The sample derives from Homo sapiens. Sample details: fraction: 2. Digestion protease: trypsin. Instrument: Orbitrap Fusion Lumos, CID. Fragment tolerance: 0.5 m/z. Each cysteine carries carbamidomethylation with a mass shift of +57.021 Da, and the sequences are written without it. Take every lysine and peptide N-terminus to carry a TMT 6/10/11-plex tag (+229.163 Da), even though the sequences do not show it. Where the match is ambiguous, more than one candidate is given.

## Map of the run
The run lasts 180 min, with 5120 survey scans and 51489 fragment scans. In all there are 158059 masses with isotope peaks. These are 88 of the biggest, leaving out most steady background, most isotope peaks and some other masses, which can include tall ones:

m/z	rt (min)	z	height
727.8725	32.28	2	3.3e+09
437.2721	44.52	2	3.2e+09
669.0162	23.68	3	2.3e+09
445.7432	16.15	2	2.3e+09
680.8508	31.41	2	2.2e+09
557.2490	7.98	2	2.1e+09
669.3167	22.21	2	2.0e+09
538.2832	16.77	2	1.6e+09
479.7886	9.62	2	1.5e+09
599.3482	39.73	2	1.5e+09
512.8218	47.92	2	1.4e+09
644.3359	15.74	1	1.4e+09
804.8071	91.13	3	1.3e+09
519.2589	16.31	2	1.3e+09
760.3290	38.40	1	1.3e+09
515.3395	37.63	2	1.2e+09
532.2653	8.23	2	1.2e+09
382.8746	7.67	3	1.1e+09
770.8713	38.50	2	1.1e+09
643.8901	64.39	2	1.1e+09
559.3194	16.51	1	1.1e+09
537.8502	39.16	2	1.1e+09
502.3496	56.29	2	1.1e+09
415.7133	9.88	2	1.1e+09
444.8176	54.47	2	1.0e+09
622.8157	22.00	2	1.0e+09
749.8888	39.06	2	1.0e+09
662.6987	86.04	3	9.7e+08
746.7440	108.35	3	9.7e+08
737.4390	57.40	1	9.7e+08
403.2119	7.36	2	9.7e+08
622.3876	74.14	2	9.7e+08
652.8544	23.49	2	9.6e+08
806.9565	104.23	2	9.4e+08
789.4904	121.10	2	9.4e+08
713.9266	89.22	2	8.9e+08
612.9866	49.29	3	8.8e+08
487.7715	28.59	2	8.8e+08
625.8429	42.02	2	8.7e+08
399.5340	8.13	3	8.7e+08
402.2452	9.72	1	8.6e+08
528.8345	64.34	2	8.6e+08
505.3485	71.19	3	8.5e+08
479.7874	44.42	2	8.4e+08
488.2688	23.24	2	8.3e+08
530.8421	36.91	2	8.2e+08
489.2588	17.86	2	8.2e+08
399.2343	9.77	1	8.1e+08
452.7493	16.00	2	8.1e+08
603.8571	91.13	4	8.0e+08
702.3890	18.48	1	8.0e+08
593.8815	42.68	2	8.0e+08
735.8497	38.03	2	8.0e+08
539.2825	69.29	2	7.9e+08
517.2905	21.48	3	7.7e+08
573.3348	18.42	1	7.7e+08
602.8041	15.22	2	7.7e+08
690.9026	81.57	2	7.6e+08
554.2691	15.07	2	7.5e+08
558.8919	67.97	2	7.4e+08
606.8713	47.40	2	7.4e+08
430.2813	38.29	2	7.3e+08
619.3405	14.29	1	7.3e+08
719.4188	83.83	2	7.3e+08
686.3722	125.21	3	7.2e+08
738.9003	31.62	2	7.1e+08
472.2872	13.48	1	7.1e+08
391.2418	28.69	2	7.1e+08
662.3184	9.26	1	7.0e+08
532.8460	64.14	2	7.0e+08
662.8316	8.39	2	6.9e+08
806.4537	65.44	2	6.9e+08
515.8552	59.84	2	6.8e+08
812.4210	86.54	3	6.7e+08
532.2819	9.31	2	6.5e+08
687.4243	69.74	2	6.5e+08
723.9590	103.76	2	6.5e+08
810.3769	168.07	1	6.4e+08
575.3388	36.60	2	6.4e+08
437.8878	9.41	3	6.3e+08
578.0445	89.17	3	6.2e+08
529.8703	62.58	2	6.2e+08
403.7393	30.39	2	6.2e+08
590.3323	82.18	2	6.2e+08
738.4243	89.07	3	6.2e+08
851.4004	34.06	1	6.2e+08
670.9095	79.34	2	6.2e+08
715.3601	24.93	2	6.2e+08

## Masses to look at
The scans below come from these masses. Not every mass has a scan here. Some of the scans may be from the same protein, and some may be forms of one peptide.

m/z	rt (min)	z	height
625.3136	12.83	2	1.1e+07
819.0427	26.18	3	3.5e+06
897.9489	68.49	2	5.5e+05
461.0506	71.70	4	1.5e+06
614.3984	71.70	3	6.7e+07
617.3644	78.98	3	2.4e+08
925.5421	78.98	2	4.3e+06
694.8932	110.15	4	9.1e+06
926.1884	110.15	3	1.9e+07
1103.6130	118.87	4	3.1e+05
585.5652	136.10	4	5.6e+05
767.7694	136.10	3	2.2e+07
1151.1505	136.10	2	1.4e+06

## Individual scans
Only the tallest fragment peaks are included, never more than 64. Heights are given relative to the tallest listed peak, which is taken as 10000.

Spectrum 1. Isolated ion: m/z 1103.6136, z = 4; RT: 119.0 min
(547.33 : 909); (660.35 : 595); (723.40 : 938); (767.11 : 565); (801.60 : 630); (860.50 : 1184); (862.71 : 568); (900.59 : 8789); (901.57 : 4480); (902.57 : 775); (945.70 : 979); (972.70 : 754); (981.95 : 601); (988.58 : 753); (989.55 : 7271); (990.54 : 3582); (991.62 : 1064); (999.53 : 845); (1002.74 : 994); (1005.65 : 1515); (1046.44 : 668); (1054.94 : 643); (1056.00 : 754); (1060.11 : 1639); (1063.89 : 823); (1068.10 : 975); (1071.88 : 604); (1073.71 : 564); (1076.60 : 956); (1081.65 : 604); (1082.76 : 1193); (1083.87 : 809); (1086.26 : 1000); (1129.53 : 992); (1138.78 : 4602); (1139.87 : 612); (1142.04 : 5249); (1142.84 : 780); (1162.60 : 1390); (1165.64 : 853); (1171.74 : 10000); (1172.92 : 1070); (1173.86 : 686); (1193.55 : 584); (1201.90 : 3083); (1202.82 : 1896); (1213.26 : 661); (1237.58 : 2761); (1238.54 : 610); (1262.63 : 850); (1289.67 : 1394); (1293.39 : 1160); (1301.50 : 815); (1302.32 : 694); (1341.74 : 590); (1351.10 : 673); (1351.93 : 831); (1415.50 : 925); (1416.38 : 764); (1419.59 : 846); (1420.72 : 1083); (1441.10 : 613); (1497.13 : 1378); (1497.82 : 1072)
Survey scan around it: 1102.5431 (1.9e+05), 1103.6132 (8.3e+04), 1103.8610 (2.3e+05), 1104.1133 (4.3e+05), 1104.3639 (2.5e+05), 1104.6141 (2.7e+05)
Candidates, best first:
1. TTDISIEPPSAQLEVQAGQVDLKLPEGHVPEGAGLK [0.99]
Interpreted peaks: 547.33 (b3), 660.35 (b4), 767.11 (y13²⁺), 801.60 (y19³⁺), 860.50 (b6), 900.59 (y7), 901.57 (y7 isotope), 945.70 (y14²⁺), 989.55 (b7), 990.54 (b7 isotope), 999.53 (y8), 1005.65 (b17²⁺), 1138.78 (b20-H2O²⁺ or b28³⁺), 1142.04 (y29³⁺), 1171.74 (b29³⁺), 1193.55 (y10), 1201.90 (y19²⁺), 1237.58 (y20²⁺), 1301.50 (y21²⁺), 1341.74 (b11), 1351.10 (y22²⁺), 1415.50 (y23²⁺), 1419.59 (y12), 1497.13 (b24²⁺)

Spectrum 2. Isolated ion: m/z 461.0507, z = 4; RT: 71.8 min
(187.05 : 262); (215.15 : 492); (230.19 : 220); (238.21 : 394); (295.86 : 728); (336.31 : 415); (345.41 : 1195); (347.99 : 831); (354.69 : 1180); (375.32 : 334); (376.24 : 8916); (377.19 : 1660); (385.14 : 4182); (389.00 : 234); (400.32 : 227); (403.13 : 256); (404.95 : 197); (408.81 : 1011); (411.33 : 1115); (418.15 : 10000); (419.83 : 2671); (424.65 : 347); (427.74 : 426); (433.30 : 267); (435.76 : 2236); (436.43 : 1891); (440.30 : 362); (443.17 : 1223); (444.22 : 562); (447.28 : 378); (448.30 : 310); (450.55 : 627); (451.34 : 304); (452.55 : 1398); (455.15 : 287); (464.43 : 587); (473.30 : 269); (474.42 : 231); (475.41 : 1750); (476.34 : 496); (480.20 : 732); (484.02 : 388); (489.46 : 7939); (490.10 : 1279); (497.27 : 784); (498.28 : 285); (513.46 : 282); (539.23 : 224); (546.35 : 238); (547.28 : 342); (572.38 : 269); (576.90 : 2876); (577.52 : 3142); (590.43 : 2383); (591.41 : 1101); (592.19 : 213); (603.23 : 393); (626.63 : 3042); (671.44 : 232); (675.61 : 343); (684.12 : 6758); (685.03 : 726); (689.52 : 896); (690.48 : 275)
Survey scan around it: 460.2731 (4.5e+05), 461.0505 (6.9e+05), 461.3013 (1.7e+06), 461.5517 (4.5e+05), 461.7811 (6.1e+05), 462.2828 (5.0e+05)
Candidates, best first:
1. VALKGPQVDVK [0.99]
Interpreted peaks: 345.41 (y4²⁺), 376.24 (y1), 377.19 (y1 isotope), 435.76 (b4²⁺), 475.41 (y2), 476.34 (y2 isotope), 513.46 (b3), 576.90 (b7²⁺), 590.43 (y3), 591.41 (y3 isotope), 626.63 (b8²⁺), 684.12 (b9²⁺), 689.52 (y4), 690.48 (y4 isotope)

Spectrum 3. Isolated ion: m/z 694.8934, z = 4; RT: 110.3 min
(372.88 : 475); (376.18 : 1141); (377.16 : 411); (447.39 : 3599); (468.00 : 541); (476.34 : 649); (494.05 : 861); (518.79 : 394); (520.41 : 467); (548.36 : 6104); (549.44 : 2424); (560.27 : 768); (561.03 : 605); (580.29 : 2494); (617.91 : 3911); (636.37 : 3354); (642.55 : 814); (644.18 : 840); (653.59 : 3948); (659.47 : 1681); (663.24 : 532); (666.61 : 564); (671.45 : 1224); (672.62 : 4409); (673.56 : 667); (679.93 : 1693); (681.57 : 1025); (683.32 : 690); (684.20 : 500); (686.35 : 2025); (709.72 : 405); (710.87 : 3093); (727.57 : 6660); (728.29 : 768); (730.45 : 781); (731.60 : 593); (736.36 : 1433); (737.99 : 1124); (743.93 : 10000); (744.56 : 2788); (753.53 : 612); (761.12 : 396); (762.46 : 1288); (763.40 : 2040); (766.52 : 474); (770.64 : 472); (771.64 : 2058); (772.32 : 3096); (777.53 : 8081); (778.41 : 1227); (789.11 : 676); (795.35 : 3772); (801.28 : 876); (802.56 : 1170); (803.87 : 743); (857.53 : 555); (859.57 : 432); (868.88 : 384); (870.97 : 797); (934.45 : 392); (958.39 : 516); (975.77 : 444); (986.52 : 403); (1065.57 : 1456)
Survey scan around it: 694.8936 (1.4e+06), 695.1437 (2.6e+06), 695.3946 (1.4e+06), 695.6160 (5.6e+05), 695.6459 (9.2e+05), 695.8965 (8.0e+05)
Candidates, best first:
1. LDSAQLEGDLSLADKDVTAK [0.99]
Interpreted peaks: 376.18 (y1), 377.16 (y1 isotope), 447.39 (y2), 548.36 (y3), 549.44 (y3 isotope), 617.91 (y7²⁺), 636.37 (b10²⁺), 653.59 (y8²⁺), 679.93 (b11²⁺), 727.57 (b12-H2O²⁺), 736.36 (b12²⁺), 753.53 (y10²⁺), 762.46 (y5), 772.32 (b13²⁺), 857.53 (b6), 986.52 (b7), 1065.57 (b16²⁺)

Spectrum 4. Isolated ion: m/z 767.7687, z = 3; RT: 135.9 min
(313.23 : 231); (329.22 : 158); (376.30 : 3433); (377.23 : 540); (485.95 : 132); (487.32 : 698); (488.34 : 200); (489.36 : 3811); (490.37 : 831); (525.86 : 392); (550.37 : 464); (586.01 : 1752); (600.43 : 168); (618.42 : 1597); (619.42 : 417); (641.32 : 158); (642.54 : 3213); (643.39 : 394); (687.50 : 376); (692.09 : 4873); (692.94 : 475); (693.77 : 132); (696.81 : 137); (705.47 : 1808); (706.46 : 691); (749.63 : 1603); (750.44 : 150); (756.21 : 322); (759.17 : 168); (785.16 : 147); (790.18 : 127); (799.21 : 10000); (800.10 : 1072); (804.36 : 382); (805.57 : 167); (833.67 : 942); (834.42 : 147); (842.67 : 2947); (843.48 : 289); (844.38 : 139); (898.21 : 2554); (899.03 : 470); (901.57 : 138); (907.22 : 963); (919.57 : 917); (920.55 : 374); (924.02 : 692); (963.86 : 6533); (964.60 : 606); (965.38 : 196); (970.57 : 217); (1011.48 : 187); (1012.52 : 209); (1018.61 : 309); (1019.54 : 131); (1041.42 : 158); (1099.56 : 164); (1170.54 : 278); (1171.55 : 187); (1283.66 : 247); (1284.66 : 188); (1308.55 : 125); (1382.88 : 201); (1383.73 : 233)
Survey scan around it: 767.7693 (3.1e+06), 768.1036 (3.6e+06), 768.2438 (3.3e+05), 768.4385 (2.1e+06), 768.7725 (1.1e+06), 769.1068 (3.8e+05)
Candidates, best first:
1. VSAPGESIEALVDVSELK [0.99]
Interpreted peaks: 329.22 (b1), 376.30 (y1), 377.23 (y1 isotope), 487.32 (b3), 488.34 (b3 isotope), 489.36 (y2), 490.37 (y2 isotope), 550.37 (b9²⁺), 586.01 (b10²⁺), 618.42 (y3), 619.42 (y3 isotope), 642.54 (b11²⁺), 687.50 (y4-H2O), 692.09 (b12²⁺), 705.47 (y4), 706.46 (y4 isotope), 749.63 (b13²⁺), 799.21 (b14²⁺), 833.67 (b15-H2O²⁺), 842.67 (b15²⁺), 898.21 (b16-H2O²⁺), 907.22 (b16²⁺), 919.57 (y6), 920.55 (y6 isotope), 963.86 (b17²⁺), 970.57 (b8), 1018.61 (y7), 1019.54 (y7 isotope), 1099.56 (b9), 1170.54 (b10), 1171.55 (b10 isotope), 1283.66 (b11), 1284.66 (b11 isotope), 1382.88 (b12)

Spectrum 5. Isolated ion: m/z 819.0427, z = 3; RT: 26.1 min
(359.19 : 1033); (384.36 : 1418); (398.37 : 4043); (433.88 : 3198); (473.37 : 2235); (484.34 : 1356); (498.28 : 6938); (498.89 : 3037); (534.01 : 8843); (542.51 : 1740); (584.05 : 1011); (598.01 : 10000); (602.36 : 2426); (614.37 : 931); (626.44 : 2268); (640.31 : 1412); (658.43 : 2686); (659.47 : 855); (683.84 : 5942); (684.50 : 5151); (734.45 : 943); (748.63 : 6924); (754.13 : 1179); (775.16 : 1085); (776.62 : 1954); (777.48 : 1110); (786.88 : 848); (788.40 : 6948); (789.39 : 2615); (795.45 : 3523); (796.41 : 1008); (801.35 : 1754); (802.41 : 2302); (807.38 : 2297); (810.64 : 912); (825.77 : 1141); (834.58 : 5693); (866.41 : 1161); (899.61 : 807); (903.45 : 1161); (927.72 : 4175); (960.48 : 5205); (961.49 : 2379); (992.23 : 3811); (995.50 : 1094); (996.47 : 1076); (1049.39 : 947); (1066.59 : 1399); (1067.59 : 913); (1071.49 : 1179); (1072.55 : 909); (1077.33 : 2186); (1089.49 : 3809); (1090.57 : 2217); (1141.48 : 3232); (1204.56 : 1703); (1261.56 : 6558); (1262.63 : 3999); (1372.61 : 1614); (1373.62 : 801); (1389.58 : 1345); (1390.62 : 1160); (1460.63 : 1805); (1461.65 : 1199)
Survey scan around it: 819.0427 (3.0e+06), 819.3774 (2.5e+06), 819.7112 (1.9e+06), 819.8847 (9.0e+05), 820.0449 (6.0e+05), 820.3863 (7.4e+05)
Candidates, best first:
1. EPTTHAEAQGDEGDGEEGLQR [0.99]
Interpreted peaks: 359.19 (b1), 398.37 (b5²⁺ or y3-H2O), 433.88 (b6²⁺), 473.37 (y4), 498.28 (b7²⁺), 534.01 (b8²⁺), 598.01 (b9²⁺), 602.36 (y5), 626.44 (b10²⁺), 640.31 (b4-H2O), 658.43 (b4), 659.47 (b4 isotope), 683.84 (b11²⁺), 748.63 (b12²⁺), 788.40 (y7), 789.39 (y7 isotope), 795.45 (b5 or y15²⁺), 834.58 (b14²⁺), 866.41 (b6), 899.61 (y17²⁺), 903.45 (y8), 927.72 (b16²⁺), 960.48 (y9), 961.49 (y9 isotope), 992.23 (b17²⁺), 995.50 (b7), 1066.59 (b8), 1067.59 (b8 isotope), 1071.49 (y10-H2O), 1072.55 (y10-H2O isotope), 1077.33 (b19²⁺), 1089.49 (y10), 1090.57 (y10 isotope), 1141.48 (b20²⁺), 1204.56 (y11), 1261.56 (y12), 1262.63 (y12 isotope), 1372.61 (y13-NH3), 1373.62 (y13-NH3 isotope), 1389.58 (y13), 1390.62 (y13 isotope), 1460.63 (y14), 1461.65 (y14 isotope)

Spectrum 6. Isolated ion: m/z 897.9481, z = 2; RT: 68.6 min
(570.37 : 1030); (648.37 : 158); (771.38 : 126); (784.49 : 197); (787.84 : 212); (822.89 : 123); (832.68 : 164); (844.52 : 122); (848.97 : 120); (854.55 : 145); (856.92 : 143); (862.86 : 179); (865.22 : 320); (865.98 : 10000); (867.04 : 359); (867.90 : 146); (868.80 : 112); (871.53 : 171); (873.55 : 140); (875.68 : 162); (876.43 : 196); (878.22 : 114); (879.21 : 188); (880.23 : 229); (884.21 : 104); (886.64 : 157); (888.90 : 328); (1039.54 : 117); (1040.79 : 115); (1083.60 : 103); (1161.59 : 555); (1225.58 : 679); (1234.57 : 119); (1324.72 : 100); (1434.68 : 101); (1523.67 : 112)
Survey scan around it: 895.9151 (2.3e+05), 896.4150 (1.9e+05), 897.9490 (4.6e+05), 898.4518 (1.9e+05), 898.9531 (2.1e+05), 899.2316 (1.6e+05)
Candidates, best first:
1. MSLSSM[+15.9949]EVDVQAPR [0.90]
Interpreted peaks: 570.37 (y5), 888.90 (precursor-H2O²⁺), 1225.58 (b9)

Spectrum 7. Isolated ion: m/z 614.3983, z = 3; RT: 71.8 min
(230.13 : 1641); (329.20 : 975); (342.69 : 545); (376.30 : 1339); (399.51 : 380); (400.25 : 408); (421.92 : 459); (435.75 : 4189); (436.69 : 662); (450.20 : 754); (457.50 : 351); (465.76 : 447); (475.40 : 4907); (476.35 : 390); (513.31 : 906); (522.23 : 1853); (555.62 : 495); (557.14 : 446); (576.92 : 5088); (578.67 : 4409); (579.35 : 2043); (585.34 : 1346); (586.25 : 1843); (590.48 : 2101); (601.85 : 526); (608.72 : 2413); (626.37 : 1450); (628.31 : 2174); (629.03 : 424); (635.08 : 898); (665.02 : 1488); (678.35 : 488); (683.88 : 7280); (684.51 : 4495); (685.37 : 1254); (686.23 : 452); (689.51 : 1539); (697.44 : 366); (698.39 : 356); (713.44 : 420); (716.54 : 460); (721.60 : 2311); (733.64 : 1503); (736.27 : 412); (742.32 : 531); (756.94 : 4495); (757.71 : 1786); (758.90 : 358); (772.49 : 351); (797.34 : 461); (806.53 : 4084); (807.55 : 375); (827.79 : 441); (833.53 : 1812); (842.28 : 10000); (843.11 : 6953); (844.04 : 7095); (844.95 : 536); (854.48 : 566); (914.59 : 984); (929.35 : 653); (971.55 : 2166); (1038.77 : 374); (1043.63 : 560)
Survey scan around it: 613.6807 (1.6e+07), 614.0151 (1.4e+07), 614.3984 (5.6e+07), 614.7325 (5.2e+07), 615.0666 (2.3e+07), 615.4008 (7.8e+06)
The same neutral mass as scan 2, in a different charge state and at about the same time. Recurring here: scan 2's b4²⁺, b7²⁺, b8²⁺, b9²⁺, y1, y2, y3 and y4.
Candidates, best first:
1. VALKGPQVDVK [0.99]
Interpreted peaks: 329.20 (b1), 376.30 (y1), 435.75 (b4²⁺), 475.40 (y2), 476.35 (y2 isotope), 513.31 (b3), 576.92 (b7²⁺), 590.48 (y3), 608.72 (precursor-H2O³⁺), 626.37 (b8²⁺), 665.02 (y8²⁺), 683.88 (b9²⁺), 689.51 (y4), 721.60 (y9²⁺), 733.64 (b10²⁺), 756.94 (y10²⁺), 914.59 (y6), 971.55 (y7)

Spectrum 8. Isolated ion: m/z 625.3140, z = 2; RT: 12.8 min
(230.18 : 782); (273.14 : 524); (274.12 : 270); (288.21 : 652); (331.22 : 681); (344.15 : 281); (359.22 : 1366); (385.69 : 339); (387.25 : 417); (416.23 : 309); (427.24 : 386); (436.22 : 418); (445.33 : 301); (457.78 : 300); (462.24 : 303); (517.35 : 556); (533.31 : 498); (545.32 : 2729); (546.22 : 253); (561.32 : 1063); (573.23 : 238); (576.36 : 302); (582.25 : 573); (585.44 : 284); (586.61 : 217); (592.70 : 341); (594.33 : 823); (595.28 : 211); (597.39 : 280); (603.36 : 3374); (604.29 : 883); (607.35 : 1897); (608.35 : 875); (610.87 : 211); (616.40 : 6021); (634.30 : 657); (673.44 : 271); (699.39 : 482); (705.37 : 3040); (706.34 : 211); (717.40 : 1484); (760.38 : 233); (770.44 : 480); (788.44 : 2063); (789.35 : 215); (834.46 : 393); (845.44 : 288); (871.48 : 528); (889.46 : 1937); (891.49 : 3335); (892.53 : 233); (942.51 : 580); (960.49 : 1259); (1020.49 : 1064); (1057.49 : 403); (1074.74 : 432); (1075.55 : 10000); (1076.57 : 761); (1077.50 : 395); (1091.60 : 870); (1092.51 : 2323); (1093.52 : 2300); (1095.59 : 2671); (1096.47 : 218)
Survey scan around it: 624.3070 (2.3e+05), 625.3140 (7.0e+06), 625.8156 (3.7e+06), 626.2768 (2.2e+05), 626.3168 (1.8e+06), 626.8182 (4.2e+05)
Candidates, best first:
1. EGEATATADR [0.99]
Interpreted peaks: 273.14 (y2-NH3), 331.22 (a1), 344.15 (y3-NH3), 359.22 (b1), 416.23 (b2), 445.33 (y4-NH3), 462.24 (y4), 517.35 (a3), 533.31 (y5), 545.32 (b3), 546.22 (b3 isotope), 634.30 (y6), 699.39 (b5-H2O), 705.37 (y7), 706.34 (y7 isotope), 717.40 (b5), 770.44 (b6-H2O), 788.44 (b6), 789.35 (b6 isotope), 834.46 (y8), 871.48 (b7-H2O), 889.46 (b7), 891.49 (y9), 892.53 (y9 isotope), 942.51 (b8-H2O), 960.49 (b8), 1057.49 (b9-H2O), 1075.55 (b9), 1076.57 (b9 isotope)

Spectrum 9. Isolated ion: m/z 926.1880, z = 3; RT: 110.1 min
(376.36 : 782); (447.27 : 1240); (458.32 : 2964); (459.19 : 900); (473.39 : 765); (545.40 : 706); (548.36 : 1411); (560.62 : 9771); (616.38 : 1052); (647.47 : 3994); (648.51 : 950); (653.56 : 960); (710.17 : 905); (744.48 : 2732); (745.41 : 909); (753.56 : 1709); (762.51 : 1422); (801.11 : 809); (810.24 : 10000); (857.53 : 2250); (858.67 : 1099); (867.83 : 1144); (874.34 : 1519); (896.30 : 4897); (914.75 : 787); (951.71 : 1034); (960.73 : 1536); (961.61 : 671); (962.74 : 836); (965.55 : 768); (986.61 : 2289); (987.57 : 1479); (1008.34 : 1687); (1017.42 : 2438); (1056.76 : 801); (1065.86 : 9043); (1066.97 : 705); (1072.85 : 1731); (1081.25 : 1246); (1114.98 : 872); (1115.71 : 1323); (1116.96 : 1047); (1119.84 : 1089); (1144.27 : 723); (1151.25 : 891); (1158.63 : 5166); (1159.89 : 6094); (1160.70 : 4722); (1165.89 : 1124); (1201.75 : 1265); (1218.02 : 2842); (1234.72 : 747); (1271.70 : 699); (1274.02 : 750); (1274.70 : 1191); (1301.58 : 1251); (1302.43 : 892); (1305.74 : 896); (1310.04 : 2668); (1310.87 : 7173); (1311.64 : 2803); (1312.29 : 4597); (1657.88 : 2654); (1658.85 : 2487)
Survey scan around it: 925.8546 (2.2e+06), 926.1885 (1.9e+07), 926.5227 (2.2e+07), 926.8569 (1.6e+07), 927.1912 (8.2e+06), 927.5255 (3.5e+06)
Same neutral mass as scan 3, at another charge and at about the same time. The peaks in common include scan 3's b7, b16²⁺, y1, y2, y3, y5, y8²⁺ and y10²⁺.
Candidates, best first:
1. LDSAQLEGDLSLADKDVTAK [0.99]
Interpreted peaks: 376.36 (y1), 447.27 (y2), 458.32 (b2), 459.19 (b2 isotope), 545.40 (b3), 548.36 (y3), 560.62 (y6²⁺), 616.38 (b4), 647.47 (y4), 648.51 (y4 isotope), 653.56 (y8²⁺), 710.17 (y9²⁺), 753.56 (y10²⁺), 762.51 (y5), 801.11 (y11-H2O²⁺), 810.24 (y11²⁺), 857.53 (b6), 858.67 (b6 isotope), 867.83 (y12²⁺), 896.30 (y13²⁺), 951.71 (y14-H2O²⁺), 960.73 (y14²⁺), 986.61 (b7), 987.57 (b7 isotope), 1008.34 (b15²⁺ or y15-H2O²⁺), 1017.42 (y15²⁺), 1056.76 (b16-H2O²⁺), 1065.86 (b16²⁺), 1081.25 (y16²⁺), 1114.98 (b17²⁺), 1119.84 (y6), 1151.25 (y18-H2O²⁺), 1158.63 (b9), 1159.89 (y18²⁺), 1165.89 (b18²⁺), 1218.02 (y19²⁺), 1234.72 (y7), 1271.70 (b10), 1305.74 (y8), 1657.88 (b14), 1658.85 (b14 isotope)

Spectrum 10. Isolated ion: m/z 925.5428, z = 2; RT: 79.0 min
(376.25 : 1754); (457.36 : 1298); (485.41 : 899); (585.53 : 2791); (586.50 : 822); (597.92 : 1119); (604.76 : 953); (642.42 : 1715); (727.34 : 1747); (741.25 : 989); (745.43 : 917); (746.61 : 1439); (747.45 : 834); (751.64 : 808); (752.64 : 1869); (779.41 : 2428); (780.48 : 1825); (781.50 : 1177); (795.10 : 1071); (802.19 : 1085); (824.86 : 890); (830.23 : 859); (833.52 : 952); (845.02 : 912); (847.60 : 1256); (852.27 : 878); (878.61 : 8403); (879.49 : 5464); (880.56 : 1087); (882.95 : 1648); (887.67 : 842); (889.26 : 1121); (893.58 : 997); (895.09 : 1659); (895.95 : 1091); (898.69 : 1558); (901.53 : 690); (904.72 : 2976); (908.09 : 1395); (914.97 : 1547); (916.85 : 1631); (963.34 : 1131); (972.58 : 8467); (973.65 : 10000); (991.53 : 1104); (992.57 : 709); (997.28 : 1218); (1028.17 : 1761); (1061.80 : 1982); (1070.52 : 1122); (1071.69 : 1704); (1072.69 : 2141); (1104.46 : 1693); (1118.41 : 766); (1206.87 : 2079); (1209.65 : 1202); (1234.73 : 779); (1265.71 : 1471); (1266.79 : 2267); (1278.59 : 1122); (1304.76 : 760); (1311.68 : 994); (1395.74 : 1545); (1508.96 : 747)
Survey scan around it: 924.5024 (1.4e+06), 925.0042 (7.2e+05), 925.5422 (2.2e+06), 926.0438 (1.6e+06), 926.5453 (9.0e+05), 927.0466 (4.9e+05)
Candidates, best first:
1. LLEGHVPEEAGLK [0.99]
Interpreted peaks: 376.25 (y1), 585.53 (b3), 586.50 (b3 isotope), 642.42 (b4), 746.61 (y5), 747.45 (y5 isotope), 779.41 (b5), 878.61 (b6), 879.49 (b6 isotope), 916.85 (precursor-H2O²⁺), 972.58 (y7), 1071.69 (y8), 1104.46 (b8), 1265.71 (y10), 1304.76 (b10)

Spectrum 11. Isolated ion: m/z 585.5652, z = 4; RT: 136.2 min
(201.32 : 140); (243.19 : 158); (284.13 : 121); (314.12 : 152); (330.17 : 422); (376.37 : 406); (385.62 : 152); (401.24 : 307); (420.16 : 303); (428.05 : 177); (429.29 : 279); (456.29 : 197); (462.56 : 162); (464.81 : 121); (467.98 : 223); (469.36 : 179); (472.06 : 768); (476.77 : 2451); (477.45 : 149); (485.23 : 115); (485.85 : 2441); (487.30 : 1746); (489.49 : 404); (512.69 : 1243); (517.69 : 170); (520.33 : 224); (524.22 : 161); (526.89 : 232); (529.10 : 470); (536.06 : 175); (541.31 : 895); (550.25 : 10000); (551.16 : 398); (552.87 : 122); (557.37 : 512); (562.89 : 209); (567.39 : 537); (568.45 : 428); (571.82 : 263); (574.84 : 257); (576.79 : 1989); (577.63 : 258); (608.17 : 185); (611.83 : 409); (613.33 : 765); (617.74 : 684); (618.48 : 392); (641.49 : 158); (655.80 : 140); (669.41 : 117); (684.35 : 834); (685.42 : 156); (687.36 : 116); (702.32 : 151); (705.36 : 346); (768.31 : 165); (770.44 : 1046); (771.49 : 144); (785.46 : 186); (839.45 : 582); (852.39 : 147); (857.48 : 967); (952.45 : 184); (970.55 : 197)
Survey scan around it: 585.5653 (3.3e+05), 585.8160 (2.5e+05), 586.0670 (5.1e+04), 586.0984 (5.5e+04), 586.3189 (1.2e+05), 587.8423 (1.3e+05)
Compared with scan 4, the neutral mass is about 37.95 Da heavier. Recurring here: that scan's b3, b9²⁺, y1, y2, y3 and y4.
Candidates, best first:
1. VSAPGESIEALVDVSELK with a calcium ion in place of two protons (+37.947 Da) (unlocalised) [0.90]
Interpreted peaks: 376.37 (y1), 485.85 (b8²⁺), 487.30 (b3), 489.49 (y2), 541.31 (b9-H2O²⁺), 550.25 (b9²⁺), 576.79 (b10-H2O²⁺), 618.48 (y3), 705.36 (y4), 770.44 (b6), 771.49 (b6 isotope), 839.45 (b7-H2O), 857.48 (b7)

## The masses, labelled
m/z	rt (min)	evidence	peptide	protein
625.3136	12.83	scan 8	EGEATATADR	AHNAK2
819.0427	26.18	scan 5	EPTTHAEAQGDEGDGEEGLQR	AHNAK2
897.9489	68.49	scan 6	MSLSSM[+15.9949]EVDVQAPR	AHNAK2
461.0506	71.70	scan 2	VALKGPQVDVK	AHNAK2
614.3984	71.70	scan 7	VALKGPQVDVK	AHNAK2
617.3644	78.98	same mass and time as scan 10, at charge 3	LLEGHVPEEAGLK	AHNAK2
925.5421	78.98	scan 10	LLEGHVPEEAGLK	AHNAK2
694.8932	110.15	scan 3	LDSAQLEGDLSLADKDVTAK	AHNAK2
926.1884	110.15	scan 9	LDSAQLEGDLSLADKDVTAK	AHNAK2
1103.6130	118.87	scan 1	TTDISIEPPSAQLEVQAGQVDLKLPEGHVPEGAGLK	AHNAK2
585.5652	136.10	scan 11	VSAPGESIEALVDVSELK with a calcium ion in place of two protons (+37.947 Da) (unlocalised)	AHNAK2
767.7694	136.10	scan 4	VSAPGESIEALVDVSELK	AHNAK2
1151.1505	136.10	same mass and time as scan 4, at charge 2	VSAPGESIEALVDVSELK	AHNAK2

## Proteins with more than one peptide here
- Scans 1, 2, 3, 4, 5, 6, 7, 8, 9, 10 and 11: 8 peptides of Protein AHNAK2 (AHNAK2, Q8IVF2). These scans cover residues 542-562, 614-623, 794-807, 1094-1104, 2660-2677, 3023-3058, 3780-3799 and 3871-3883 of its 5795 residues.